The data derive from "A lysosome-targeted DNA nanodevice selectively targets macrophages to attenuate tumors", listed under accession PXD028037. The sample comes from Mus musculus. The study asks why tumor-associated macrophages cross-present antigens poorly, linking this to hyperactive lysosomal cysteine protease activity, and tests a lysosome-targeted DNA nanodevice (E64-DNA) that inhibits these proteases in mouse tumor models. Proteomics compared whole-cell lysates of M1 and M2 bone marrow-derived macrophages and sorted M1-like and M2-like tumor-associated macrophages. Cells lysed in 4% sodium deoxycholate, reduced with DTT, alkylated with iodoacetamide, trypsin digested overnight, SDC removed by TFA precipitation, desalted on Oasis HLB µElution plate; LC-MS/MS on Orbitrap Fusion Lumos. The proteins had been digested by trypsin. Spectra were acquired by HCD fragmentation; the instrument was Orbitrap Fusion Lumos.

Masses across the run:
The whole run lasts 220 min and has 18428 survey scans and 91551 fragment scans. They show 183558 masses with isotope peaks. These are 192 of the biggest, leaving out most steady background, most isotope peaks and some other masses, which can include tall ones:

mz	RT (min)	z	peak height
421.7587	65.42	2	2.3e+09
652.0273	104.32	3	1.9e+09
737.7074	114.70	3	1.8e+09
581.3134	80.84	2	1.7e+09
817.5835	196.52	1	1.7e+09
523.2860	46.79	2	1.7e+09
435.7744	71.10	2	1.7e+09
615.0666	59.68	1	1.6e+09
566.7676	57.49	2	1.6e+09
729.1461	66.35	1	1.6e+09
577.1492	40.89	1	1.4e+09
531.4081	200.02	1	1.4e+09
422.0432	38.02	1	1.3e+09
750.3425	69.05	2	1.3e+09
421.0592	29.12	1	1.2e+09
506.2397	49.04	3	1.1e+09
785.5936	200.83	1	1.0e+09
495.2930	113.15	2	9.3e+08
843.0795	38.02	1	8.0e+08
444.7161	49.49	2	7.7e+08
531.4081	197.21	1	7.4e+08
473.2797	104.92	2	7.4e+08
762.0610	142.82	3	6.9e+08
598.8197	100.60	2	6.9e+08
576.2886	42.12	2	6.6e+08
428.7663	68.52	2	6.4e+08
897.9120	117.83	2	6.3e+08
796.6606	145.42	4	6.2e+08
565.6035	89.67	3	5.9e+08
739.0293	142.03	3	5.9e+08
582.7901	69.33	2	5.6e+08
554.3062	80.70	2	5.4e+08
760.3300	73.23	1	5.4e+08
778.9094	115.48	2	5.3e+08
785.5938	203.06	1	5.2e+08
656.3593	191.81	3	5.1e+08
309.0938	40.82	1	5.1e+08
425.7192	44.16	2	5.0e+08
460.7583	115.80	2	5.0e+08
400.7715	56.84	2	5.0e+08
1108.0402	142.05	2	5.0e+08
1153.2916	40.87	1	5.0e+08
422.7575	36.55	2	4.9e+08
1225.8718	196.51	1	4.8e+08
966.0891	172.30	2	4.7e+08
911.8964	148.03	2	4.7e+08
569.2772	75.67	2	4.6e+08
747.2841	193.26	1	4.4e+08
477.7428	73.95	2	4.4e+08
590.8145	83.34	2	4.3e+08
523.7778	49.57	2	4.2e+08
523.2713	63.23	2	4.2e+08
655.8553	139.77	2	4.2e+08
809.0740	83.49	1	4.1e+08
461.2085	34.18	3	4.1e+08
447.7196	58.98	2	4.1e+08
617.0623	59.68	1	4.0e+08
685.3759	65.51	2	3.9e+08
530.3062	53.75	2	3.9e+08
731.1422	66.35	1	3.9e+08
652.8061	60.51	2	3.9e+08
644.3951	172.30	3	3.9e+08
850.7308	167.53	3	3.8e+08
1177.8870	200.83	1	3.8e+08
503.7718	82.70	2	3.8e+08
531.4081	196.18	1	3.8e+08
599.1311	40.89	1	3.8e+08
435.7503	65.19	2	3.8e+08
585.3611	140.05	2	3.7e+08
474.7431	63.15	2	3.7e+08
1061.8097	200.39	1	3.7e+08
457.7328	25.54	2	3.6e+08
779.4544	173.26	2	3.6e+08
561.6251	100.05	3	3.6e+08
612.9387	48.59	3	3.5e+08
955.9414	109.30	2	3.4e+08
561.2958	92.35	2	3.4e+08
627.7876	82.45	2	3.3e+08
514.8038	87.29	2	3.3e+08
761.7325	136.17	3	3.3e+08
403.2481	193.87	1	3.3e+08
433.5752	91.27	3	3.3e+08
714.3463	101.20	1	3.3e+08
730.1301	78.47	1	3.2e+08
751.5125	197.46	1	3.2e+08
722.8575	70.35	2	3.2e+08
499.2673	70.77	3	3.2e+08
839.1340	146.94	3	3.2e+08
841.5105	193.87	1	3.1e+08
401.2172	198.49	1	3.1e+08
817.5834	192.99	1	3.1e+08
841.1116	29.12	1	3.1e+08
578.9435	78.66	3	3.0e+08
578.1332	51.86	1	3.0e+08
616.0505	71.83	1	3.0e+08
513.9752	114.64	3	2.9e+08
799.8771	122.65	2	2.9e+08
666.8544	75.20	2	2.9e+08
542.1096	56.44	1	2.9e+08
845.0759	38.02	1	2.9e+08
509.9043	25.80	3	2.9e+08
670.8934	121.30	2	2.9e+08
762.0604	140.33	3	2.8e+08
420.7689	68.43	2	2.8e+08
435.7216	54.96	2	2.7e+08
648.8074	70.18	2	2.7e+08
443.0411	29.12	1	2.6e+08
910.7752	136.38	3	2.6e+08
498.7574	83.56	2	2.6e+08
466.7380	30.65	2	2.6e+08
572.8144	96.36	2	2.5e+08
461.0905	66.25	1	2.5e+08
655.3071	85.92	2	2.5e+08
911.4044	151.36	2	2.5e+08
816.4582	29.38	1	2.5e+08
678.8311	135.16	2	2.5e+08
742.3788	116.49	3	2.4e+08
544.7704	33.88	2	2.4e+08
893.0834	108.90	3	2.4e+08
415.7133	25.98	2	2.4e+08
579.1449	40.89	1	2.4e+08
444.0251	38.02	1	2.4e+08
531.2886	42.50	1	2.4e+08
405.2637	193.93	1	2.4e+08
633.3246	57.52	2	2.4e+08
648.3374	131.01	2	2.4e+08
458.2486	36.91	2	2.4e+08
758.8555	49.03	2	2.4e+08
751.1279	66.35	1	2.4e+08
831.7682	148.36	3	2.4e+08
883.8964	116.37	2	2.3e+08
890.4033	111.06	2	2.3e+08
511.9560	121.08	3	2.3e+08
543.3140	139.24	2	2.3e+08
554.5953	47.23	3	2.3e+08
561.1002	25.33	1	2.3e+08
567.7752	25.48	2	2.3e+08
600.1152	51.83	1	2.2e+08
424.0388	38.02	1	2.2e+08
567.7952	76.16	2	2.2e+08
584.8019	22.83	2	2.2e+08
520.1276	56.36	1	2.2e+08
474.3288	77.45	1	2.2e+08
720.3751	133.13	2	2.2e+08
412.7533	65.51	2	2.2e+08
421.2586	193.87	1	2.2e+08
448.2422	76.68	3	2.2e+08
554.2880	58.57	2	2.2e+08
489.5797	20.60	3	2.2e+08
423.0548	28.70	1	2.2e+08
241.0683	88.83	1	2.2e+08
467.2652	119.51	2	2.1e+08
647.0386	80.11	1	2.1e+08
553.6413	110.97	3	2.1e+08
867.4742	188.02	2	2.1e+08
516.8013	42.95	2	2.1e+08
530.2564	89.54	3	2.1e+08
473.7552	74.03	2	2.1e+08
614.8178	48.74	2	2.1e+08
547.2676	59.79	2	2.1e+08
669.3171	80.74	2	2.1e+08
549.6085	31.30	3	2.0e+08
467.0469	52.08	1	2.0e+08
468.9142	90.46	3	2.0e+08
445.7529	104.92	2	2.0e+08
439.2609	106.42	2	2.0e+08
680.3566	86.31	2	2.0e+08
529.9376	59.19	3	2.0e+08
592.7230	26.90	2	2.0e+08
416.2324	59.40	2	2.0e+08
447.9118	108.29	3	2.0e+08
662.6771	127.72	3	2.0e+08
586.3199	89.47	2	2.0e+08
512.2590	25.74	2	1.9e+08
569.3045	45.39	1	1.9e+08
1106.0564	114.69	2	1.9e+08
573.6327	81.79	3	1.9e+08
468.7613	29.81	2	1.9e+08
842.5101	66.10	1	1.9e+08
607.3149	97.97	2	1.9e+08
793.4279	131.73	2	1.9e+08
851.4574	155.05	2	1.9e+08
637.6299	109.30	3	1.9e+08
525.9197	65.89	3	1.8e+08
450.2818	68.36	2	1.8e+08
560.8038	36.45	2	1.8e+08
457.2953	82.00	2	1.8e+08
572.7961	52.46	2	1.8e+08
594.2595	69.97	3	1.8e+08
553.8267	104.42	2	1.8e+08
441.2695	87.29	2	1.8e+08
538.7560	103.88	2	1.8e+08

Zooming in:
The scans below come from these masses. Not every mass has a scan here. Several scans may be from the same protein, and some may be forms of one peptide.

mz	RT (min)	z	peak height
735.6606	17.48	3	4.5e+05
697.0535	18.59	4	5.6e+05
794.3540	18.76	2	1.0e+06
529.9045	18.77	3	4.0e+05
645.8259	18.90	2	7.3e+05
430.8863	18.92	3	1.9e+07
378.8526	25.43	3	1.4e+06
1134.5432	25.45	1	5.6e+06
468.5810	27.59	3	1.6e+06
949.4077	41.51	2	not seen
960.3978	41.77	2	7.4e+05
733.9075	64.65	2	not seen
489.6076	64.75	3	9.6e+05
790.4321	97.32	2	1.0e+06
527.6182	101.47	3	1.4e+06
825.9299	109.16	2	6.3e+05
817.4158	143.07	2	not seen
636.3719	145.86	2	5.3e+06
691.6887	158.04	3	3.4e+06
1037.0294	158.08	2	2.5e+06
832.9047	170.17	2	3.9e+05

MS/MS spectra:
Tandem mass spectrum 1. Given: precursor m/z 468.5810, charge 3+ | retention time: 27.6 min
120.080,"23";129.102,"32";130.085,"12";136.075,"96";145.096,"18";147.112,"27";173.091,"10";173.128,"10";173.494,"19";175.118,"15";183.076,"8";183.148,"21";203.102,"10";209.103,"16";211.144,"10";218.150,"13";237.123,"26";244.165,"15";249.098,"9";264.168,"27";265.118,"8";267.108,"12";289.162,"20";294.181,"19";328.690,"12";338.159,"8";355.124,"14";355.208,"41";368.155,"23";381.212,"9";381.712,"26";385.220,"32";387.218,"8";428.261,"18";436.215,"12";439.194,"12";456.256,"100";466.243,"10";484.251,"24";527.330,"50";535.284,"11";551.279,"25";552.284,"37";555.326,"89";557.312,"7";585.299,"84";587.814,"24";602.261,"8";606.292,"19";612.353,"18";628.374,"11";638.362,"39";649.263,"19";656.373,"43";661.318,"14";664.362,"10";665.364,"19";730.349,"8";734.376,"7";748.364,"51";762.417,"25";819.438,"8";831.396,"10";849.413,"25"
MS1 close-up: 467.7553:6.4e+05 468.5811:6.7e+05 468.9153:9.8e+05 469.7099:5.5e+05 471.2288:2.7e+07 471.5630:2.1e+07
Matches:
- IRDAVTYTEHAK [0.99]
Assignments: 129.102 is y1-H2O, 130.085 is y1-NH3, 136.075 is imm Y, 147.112 is y1, 209.103 is internal HA, 218.150 is y2, 237.123 is internal TY-CO, 249.098 is internal EH-H2O, 265.118 is internal TY, 267.108 is internal EH, 328.690 is b6++, 355.208 is y3, 368.155 is internal TEH, 385.220 is b3, 428.261 is a4, 439.194 is internal TEHA, 456.256 is b4, 466.243 is y4-H2O, 484.251 is y4, 527.330 is a5, 555.326 is b5, 585.299 is y5, 628.374 is a6, 638.362 is b6-H2O, 656.373 is b6, 730.349 is y6-H2O, 748.364 is y6, 819.438 is b7, 831.396 is y7-H2O, 849.413 is y7

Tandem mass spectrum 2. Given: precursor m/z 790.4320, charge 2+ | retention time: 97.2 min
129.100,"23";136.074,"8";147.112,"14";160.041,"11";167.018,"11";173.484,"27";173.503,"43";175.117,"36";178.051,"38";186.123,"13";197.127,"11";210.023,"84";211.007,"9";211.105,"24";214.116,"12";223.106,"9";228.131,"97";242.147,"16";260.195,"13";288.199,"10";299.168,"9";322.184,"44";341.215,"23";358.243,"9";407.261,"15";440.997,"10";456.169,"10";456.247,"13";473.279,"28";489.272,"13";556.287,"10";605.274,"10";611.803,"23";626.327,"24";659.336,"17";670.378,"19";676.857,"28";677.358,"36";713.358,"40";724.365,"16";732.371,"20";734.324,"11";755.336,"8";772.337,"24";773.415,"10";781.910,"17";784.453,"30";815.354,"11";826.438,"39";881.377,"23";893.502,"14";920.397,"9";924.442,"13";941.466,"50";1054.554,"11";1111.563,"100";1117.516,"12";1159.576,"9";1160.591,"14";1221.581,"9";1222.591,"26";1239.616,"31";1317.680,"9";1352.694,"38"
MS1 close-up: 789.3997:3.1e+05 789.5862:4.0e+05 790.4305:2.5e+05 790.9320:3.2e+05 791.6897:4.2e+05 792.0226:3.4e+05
Matches:
- VQLQGLDLSHNSLR [0.99]
Assignments: 175.117 is y1, 211.105 is b2-NH3, 228.131 is b2, 288.199 is y2, 299.168 is internal LQG, 341.215 is b3, 489.272 is y4, 556.287 is y10++, 611.803 is y11-NH3++, 626.327 is y5, 676.857 is y12++, 677.358 is y12++ isotope, 713.358 is y6, 732.371 is y13-NH3++, 781.910 is p-NH3++, 826.438 is y7, 924.442 is y8-NH3, 941.466 is y8, 1054.554 is y9, 1111.563 is y10, 1222.591 is y11-NH3, 1239.616 is y11

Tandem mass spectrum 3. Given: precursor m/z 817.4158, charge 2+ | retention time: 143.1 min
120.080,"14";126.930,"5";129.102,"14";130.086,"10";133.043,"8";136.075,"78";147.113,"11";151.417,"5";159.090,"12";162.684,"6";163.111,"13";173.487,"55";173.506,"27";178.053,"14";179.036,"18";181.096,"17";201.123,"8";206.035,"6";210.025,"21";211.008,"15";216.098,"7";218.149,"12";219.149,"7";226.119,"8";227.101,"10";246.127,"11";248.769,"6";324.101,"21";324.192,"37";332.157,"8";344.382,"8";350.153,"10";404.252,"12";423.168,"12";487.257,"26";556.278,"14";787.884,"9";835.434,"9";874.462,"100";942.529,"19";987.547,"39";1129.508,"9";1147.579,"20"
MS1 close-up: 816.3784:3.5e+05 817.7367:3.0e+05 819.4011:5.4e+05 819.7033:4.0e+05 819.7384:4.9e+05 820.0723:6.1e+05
Matches:
- [Gln->pyro-Glu]-QIVYC[Carbamidomethyl]IGGENLSVAK [0.99]
Assignments: 129.102 is y1-H2O, 130.086 is y1-NH3, 133.043 is imm C(cam), 136.075 is imm Y, 147.113 is y1, 201.123 is y2-NH3, 218.149 is y2, 324.101 is internal YC[Carbamidomethyl], 324.192 is b3, 404.252 is y4, 423.168 is internal VYC[Carbamidomethyl], 487.257 is b4, 874.462 is y9, 987.547 is y10, 1147.579 is y11

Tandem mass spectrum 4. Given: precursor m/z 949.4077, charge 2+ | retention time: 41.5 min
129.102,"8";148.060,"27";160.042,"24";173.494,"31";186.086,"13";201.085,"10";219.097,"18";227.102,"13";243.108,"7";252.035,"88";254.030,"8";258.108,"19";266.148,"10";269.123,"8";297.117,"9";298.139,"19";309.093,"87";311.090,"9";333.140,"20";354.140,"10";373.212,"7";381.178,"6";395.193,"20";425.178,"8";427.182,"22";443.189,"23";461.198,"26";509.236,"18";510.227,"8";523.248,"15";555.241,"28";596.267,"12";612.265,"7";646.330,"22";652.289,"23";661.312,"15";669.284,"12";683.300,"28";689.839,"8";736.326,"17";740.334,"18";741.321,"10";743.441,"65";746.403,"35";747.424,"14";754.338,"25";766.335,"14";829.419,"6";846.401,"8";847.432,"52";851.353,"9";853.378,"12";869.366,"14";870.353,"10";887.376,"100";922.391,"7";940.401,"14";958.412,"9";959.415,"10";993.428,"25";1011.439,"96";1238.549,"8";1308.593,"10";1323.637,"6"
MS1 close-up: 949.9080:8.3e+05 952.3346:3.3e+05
Matches:
- AADPPAENSSAPEAEQGGAE [0.99]
Assignments: 148.060 is y1, 186.086 is internal GGA, 201.085 is y2-H2O, 219.097 is y2, 243.108 is internal QGG, 258.108 is b3, 266.148 is internal PPA, 298.139 is internal PAE, 333.140 is y4, 381.178 is internal ADPP, 395.193 is internal PPAE, 427.182 is internal PEAE, 443.189 is y5-H2O, 461.198 is y5, 509.236 is internal PPAEN, 523.248 is b6, 555.241 is internal PEAEQ, 596.267 is internal PPAENS, 612.265 is internal PEAEQG, 652.289 is b7, 766.335 is b8, 853.378 is b9, 869.366 is y9-H2O, 870.353 is y9-NH3, 887.376 is y9, 922.391 is b10-H2O, 940.401 is b10, 958.412 is y10, 959.415 is y10 isotope, 993.428 is b11-H2O, 1011.439 is b11

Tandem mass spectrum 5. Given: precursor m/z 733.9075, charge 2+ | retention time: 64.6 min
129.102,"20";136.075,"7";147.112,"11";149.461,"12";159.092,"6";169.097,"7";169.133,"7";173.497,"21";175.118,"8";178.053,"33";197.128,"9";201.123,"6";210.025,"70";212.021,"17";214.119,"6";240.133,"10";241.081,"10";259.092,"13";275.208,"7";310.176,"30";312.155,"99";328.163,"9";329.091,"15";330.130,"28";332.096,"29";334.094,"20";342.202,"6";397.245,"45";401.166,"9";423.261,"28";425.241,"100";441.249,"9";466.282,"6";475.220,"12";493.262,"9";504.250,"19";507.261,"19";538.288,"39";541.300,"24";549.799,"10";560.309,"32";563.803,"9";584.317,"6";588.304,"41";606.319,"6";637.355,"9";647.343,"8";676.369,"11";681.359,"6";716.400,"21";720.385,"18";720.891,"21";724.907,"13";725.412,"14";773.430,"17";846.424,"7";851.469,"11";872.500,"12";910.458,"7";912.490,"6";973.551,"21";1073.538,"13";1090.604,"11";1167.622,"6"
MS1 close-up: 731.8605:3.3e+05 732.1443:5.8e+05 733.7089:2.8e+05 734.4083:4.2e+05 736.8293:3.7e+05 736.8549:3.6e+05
Matches:
- SLVGHTVGGAAGVVSR [0.90]
Assignments: 175.118 is y1, 201.123 is b2, 584.317 is y13++, 676.369 is b7-H2O, 716.400 is y8, 724.907 is p-H2O++, 725.412 is p-H2O++ isotope, 773.430 is y9, 872.500 is y10, 973.551 is y11, 1167.622 is y13

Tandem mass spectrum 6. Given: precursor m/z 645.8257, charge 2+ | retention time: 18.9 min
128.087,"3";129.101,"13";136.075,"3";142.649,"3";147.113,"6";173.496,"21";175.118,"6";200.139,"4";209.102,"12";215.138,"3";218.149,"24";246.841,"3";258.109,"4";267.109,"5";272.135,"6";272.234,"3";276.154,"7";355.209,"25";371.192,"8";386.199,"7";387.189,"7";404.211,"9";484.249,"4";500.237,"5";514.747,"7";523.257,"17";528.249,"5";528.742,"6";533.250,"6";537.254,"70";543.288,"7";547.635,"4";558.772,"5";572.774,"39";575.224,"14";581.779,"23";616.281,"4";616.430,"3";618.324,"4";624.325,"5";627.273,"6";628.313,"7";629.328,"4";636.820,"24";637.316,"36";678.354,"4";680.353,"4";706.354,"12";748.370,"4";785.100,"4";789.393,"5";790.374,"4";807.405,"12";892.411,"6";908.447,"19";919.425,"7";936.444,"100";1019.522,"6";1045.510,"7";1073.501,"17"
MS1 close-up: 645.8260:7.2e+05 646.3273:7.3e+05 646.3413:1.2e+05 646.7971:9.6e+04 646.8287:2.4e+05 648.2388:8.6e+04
Against scan 1, the neutral mass is about 113.08 Da lighter. Recurring here: that scan's y1, y2, y3, y4 and y6. Shifted by that mass: scan 1's b3 to 272.135 (b2 here), b6 to 543.288 (b5 here), b7 to 706.354 (b6 here).
Matches:
- RDAVTYTEHAK [0.99]
Assignments: 129.101 is y1-H2O, 136.075 is imm Y, 147.113 is y1, 200.139 is y2-H2O, 209.102 is internal HA, 218.149 is y2, 267.109 is internal EH, 272.135 is b2, 355.209 is y3, 387.189 is internal DAVT, 484.249 is y4, 528.249 is b9-H2O++, 528.742 is b9-NH3++, 537.254 is b9++, 543.288 is b5, 558.772 is y10-H2O++, 572.774 is b10++, 636.820 is p-H2O++, 637.316 is p-NH3++, 678.354 is a6, 706.354 is b6, 748.370 is y6, 789.393 is b7-H2O, 790.374 is b7-NH3, 807.405 is b7, 908.447 is a8, 919.425 is b8-NH3, 936.444 is b8, 1019.522 is y9, 1045.510 is a9, 1073.501 is b9

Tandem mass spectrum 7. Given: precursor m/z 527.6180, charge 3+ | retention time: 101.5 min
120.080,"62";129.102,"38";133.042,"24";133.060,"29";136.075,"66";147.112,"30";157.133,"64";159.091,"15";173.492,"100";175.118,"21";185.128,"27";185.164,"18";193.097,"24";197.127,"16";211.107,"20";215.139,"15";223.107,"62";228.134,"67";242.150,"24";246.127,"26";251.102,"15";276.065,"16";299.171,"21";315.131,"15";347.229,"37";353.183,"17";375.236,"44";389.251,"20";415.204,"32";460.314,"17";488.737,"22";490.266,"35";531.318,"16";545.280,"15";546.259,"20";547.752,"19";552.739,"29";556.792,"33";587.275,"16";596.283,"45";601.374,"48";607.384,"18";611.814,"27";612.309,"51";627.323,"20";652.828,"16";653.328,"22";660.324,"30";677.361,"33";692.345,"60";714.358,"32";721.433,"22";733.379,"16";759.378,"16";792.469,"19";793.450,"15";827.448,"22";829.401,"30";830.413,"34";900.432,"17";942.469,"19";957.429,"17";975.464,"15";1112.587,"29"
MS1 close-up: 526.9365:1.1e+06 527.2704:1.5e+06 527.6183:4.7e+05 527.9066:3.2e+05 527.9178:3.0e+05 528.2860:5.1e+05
Against scan 2, this peptide measures about 0.98 Da heavier. Recurring here: that scan's b2 and y1. Moved by the same mass, divided by the ion's charge: scan 2's y4 to 490.266, y5 to 627.323, y8 to 942.469, y10++ to 556.792, y12++ to 677.361.
Matches:
- VQLQGLDLSHN[Deamidated]SLR [0.99]
Assignments: 175.118 is y1, 211.107 is b2-NH3, 228.134 is b2, 299.171 is internal LQG, 375.236 is y3, 490.266 is y4, 556.792 is y10++, 611.814 is y11-H2O++, 612.309 is y11-NH3++, 627.323 is y5, 677.361 is y12++, 714.358 is y6, 827.448 is y7, 942.469 is y8, 1112.587 is y10

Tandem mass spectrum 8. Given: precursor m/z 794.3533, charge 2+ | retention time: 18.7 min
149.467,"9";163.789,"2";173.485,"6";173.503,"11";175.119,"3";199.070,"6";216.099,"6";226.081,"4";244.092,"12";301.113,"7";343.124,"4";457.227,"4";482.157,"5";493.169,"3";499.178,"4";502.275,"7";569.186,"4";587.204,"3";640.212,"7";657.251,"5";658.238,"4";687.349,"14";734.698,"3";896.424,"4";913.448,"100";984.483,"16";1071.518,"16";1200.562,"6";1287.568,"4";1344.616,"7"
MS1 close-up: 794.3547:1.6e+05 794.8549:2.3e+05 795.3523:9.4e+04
Matches:
- NEGSESAPEGQAQQR [0.99]
Assignments: 175.119 is y1, 216.099 is a2, 226.081 is b2-H2O, 244.092 is b2, 301.113 is b3, 457.227 is y8++, 499.178 is b5-H2O, 502.275 is y4, 657.251 is b7-H2O, 658.238 is b7-NH3, 687.349 is y6, 896.424 is y8-NH3, 913.448 is y8, 984.483 is y9, 1071.518 is y10, 1200.562 is y11, 1344.616 is y13

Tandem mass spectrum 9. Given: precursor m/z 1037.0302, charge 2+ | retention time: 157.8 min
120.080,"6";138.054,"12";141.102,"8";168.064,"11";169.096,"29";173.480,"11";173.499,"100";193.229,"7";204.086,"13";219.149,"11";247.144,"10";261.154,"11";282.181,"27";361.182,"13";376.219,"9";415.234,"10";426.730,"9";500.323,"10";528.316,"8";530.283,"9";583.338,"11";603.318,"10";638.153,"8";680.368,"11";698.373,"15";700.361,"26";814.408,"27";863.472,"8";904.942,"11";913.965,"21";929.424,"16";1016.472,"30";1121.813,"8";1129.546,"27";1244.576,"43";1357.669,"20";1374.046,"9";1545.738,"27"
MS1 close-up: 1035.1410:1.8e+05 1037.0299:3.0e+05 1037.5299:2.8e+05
Matches:
- VFPALSTLDLSDNPELGER [0.99]
Assignments: 120.080 is imm F, 141.102 is internal PA-CO, 169.096 is internal PA, 219.149 is a2, 247.144 is b2, 282.181 is internal PAL, 361.182 is y3, 415.234 is b4, 500.323 is a5, 528.316 is b5, 603.318 is y5, 700.361 is y6, 814.408 is y7, 904.942 is y17-H2O++, 913.965 is y17++, 929.424 is y8, 1016.472 is y9, 1129.546 is y10, 1244.576 is y11, 1357.669 is y12, 1545.738 is y14

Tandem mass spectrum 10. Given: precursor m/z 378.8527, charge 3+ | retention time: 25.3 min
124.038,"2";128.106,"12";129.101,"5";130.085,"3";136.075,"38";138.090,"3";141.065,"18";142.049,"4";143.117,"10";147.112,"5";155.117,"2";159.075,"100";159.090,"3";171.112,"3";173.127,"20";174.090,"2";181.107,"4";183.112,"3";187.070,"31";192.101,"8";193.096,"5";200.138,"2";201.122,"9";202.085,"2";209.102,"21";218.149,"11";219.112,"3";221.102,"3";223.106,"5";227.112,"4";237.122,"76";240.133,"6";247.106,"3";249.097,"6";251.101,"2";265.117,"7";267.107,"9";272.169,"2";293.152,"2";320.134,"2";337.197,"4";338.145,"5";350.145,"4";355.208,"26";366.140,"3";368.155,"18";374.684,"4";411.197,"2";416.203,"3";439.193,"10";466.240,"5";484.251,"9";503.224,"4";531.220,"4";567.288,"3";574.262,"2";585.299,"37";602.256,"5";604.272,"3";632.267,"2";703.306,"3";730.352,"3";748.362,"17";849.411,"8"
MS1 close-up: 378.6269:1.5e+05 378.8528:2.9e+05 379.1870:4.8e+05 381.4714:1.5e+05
Relative to scan 6, the neutral mass is about 156.10 Da lighter. Shared peaks include that scan's y1, y2, y3, y4 and y6.
Matches:
- DAVTYTEHAK [0.99]
Assignments: 129.101 is y1-H2O, 130.085 is y1-NH3, 136.075 is imm Y, 143.117 is internal AV-CO, 147.112 is y1, 159.075 is a2, 171.112 is internal AV, 181.107 is internal HA-CO, 187.070 is b2, 200.138 is y2-H2O, 201.122 is y2-NH3, 209.102 is internal HA, 218.149 is y2, 237.122 is internal TY-CO, 247.106 is internal TY-H2O, 249.097 is internal EH-H2O, 265.117 is internal TY, 267.107 is internal EH, 293.152 is y5++, 320.134 is internal EHA-H2O, 337.197 is y3-H2O, 338.145 is internal EHA, 350.145 is internal TEH-H2O, 355.208 is y3, 368.155 is internal TEH, 374.684 is y6++, 416.203 is y7-H2O++, 439.193 is internal TEHA, 466.240 is y4-H2O, 484.251 is y4, 531.220 is internal YTEH, 567.288 is y5-H2O, 585.299 is y5, 730.352 is y6-H2O, 748.362 is y6, 849.411 is y7

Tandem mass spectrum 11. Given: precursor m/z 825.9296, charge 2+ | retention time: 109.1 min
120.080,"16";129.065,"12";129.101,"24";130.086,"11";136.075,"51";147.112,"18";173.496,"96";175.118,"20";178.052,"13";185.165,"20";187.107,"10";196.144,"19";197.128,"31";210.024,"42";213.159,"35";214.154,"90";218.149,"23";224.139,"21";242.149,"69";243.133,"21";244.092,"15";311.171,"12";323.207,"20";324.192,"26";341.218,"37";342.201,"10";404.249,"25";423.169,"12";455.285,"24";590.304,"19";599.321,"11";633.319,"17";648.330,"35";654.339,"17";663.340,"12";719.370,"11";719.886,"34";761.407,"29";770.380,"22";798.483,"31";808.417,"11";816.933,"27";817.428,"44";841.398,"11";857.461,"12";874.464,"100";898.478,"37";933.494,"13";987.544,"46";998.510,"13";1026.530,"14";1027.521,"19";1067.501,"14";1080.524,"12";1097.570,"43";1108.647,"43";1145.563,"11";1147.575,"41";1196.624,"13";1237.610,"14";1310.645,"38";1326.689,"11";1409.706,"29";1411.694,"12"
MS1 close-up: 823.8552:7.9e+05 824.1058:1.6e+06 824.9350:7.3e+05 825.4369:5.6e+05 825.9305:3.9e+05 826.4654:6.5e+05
Against scan 3, this peptide measures about 17.03 Da heavier. The peaks in common include that scan's y1, y2, y4, y9, y10 and y11. Shifted by that mass: scan 3's b3 to 341.218.
Matches:
- QIVYC[Carbamidomethyl]IGGENLSVAK [0.99]
Assignments: 129.101 is y1-H2O, 130.086 is y1-NH3, 136.075 is imm Y, 147.112 is y1, 185.165 is internal IV-CO, 187.107 is internal SV, 213.159 is internal IV, 214.154 is a2, 218.149 is y2, 224.139 is b2-H2O, 242.149 is b2, 244.092 is internal EN, 323.207 is b3-H2O, 324.192 is b3-NH3, 341.218 is b3, 404.249 is y4, 423.169 is internal VYC[Carbamidomethyl], 874.464 is y9, 987.544 is y10, 1147.575 is y11, 1310.645 is y12, 1409.706 is y13

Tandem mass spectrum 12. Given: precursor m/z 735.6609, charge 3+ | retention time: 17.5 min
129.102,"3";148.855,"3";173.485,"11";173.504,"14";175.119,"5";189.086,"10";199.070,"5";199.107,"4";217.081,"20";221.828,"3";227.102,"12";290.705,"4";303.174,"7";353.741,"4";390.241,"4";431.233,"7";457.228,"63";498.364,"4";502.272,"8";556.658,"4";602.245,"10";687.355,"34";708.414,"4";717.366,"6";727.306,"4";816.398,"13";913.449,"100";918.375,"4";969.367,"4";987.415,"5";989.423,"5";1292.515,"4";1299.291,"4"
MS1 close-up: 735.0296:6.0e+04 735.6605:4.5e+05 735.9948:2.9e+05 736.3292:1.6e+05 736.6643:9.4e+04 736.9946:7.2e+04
Relative to scan 8, this peptide measures about 617.27 Da heavier. Shared peaks include that scan's y1, y4, y6, y8 and y8++. Shifted by that mass: scan 8's b3 to 918.375 (b9 here).
Matches:
- SESGEKNEGSESAPEGQAQQR [0.90]
Assignments: 175.119 is y1, 189.086 is a2, 199.070 is b2-H2O, 199.107 is internal PE-CO, 217.081 is b2, 227.102 is internal PE, 303.174 is y2, 431.233 is y3, 457.228 is y8++, 502.272 is y4, 602.245 is b12-H2O++, 687.355 is y6, 816.398 is y7, 913.449 is y8, 918.375 is b9, 987.415 is b10-H2O, 1292.515 is b13

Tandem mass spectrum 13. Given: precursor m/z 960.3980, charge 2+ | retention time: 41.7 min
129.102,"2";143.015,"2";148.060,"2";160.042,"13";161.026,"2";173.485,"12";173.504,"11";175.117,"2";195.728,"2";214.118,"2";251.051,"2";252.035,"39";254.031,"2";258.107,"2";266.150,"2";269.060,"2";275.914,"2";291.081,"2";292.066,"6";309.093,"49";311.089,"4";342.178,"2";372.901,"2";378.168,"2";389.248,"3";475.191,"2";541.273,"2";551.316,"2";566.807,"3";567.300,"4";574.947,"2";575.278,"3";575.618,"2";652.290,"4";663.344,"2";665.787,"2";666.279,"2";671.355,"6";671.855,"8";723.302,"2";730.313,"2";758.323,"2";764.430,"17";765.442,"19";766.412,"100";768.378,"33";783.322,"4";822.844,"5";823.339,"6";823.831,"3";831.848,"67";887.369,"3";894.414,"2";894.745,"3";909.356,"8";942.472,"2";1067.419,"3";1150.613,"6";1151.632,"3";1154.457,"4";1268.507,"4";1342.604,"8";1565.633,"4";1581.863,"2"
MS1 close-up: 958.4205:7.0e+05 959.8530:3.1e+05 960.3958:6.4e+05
Matches:
- AADPPAENSSAPEAEQGGAE, carrying a sodium ion in place of a proton (+21.982 Da) at an undetermined site [0.40]
- anything else [0.60]
Assignments: 148.060 is y1, 258.107 is b3, 652.290 is b7, 909.356 is y9, 1067.419 is y11, 1154.457 is y12, 1268.507 is y13, 1565.633 is y16

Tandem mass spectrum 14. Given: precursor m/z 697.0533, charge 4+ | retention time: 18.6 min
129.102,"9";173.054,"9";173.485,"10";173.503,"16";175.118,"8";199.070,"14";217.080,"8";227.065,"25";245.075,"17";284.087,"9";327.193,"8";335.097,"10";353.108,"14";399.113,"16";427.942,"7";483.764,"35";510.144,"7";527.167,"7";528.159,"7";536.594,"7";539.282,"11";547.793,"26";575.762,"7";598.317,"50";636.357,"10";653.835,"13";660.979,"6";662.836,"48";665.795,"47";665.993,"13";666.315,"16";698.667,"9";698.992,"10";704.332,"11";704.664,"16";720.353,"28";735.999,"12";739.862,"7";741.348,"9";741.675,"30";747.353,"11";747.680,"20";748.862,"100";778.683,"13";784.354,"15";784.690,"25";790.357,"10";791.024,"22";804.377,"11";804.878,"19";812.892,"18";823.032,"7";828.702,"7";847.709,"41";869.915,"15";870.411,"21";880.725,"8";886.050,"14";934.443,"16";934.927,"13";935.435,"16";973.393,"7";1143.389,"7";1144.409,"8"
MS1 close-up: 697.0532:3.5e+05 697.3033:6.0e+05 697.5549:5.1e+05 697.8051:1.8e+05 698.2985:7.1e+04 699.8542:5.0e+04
Matches:
- EDGN[Deamidated]EEDKENQGDETQGQQPPQRR [0.50]
- EDGNEEDKEN[Deamidated]QGDETQGQQPPQRR [0.45]
Assignments (top candidate): 173.054 is internal DG, 175.118 is y1, 217.080 is a2, 227.065 is b2-H2O, 245.075 is b2, 284.087 is b3-H2O, 327.193 is y5++, 399.113 is b4-H2O, 483.764 is y8++, 528.159 is b5-H2O, 539.282 is y9-NH3++, 547.793 is y9++, 598.317 is y10++, 636.357 is y5-NH3, 653.835 is y11-H2O++, 662.836 is y11++, 665.993 is y17+++, 704.332 is y18+++, 704.664 is y18+++ isotope, 720.353 is y12++, 739.862 is y13-H2O++, 747.353 is y19+++, 748.862 is y13++, 790.357 is y20+++, 804.377 is y14-NH3++, 804.878 is y14-NH3++ isotope, 812.892 is y14++, 828.702 is y21+++, 847.709 is y22+++, 869.915 is y15++, 870.411 is y15++ isotope, 886.050 is y23+++, 934.443 is y16++, 1143.389 is b10-H2O

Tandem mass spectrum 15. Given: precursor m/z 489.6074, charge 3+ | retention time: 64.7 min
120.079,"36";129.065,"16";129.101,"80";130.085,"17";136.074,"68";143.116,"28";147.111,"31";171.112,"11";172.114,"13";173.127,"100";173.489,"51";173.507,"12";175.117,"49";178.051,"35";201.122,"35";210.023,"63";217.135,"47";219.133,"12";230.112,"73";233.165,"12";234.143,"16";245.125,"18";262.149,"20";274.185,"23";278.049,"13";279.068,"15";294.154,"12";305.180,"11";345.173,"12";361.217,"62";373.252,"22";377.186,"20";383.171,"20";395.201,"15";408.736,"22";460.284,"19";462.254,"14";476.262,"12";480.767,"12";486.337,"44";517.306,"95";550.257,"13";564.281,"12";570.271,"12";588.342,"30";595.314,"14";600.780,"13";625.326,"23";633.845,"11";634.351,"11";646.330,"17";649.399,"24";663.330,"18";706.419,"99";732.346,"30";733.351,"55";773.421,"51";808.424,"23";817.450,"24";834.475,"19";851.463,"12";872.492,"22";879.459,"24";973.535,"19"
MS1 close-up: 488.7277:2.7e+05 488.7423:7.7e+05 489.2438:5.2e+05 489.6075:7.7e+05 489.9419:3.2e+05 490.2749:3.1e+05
The same neutral mass as scan 5, at another charge and at about the same time. The peaks in common include scan 5's b2, y1, y9, y10 and y11.
Matches:
- SLVGHTVGGAAGVVSR [0.99]
Assignments: 173.127 is a2, 175.117 is y1, 201.122 is b2, 245.125 is y2-NH3, 262.149 is y2, 294.154 is internal VGH, 361.217 is y3, 395.201 is internal VGHT, 460.284 is y4, 476.262 is b5-H2O, 517.306 is y5, 588.342 is y6, 595.314 is b6, 625.326 is y14-NH3++, 633.845 is y14++, 634.351 is y14++ isotope, 773.421 is y9, 808.424 is b9, 851.463 is a10, 872.492 is y10, 879.459 is b10, 973.535 is y11

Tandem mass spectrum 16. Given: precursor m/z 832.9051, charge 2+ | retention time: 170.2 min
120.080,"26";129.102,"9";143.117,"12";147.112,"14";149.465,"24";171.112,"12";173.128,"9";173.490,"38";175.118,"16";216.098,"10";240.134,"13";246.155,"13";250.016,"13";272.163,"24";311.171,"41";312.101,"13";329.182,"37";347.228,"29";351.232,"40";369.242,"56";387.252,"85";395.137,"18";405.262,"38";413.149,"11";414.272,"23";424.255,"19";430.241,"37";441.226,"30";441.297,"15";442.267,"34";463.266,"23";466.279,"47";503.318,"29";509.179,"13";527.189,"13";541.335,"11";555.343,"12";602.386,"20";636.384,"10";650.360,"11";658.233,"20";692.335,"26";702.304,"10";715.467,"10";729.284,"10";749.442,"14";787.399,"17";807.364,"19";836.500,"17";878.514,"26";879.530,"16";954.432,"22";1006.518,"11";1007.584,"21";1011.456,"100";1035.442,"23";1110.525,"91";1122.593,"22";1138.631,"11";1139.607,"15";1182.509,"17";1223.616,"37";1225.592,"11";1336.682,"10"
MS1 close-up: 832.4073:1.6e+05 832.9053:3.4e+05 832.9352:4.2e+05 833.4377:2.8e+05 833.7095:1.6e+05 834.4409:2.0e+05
Matches:
- C[Pyro-carbamidomethyl]PATNMEYLVGVSIK [0.70]
- anything else [0.30]
Assignments: 129.102 is y1-H2O, 147.112 is y1, 312.101 is b3, 347.228 is y3, 395.137 is b4-H2O, 413.149 is b4, 503.318 is y5, 509.179 is b5-H2O, 527.189 is b5, 602.386 is y6, 658.233 is b6, 715.467 is y7, 1007.584 is y9, 1336.682 is y12-NH3

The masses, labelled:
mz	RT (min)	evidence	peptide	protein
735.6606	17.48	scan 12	SESGEKNEGSESAPEGQAQQR	Ybx1
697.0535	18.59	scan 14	EDGN[Deamidated]EEDKENQGDETQGQQPPQRR (site uncertain)	Ybx1
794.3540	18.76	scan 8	NEGSESAPEGQAQQR	Ybx1
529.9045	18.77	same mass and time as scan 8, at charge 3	NEGSESAPEGQAQQR	Ybx1
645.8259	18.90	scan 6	RDAVTYTEHAK	H4c1
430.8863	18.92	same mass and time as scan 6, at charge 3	RDAVTYTEHAK	H4c1
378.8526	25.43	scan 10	DAVTYTEHAK	H4c1
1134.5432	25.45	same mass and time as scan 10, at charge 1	DAVTYTEHAK	H4c1
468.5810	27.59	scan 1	IRDAVTYTEHAK	H4c1
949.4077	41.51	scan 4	AADPPAENSSAPEAEQGGAE	Ybx1
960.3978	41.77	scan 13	AADPPAENSSAPEAEQGGAE with a sodium ion in place of a proton (+21.982 Da); the site is not settled (only a guess)	Ybx1, if the peptide is right
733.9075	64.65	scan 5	SLVGHTVGGAAGVVSR	Vps13c
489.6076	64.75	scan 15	SLVGHTVGGAAGVVSR	Vps13c
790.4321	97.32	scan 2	VQLQGLDLSHNSLR	Cd14
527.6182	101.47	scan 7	VQLQGLDLSHN[Deamidated]SLR	Cd14
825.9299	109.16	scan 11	QIVYC[Carbamidomethyl]IGGENLSVAK	Psmd5
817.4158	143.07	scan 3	[Gln->pyro-Glu]-QIVYC[Carbamidomethyl]IGGENLSVAK	Psmd5
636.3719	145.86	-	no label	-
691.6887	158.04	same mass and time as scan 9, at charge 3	VFPALSTLDLSDNPELGER	Cd14
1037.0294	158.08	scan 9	VFPALSTLDLSDNPELGER	Cd14
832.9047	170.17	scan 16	C[Pyro-carbamidomethyl]PATNMEYLVGVSIK (uncertain)	Vps13c, if the peptide is right

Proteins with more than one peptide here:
- Scans 1, 6 and 10: 3 peptides of Histone H4 (H4c1, P62806). These scans cover residues 67-78 of its 103 residues.
- Scans 2, 7 and 9: 2 peptides of Monocyte differentiation antigen CD14 (Cd14, P10810). These scans cover residues 188-206 and 245-258 of its 366 residues.
- Scans 4, 8, 12 and 14: 4 peptides of Y-box-binding protein 1 (Ybx1, P62960). These scans cover residues 163-183, 255-278 and 303-322 of its 322 residues. Scan 13 may belong here too.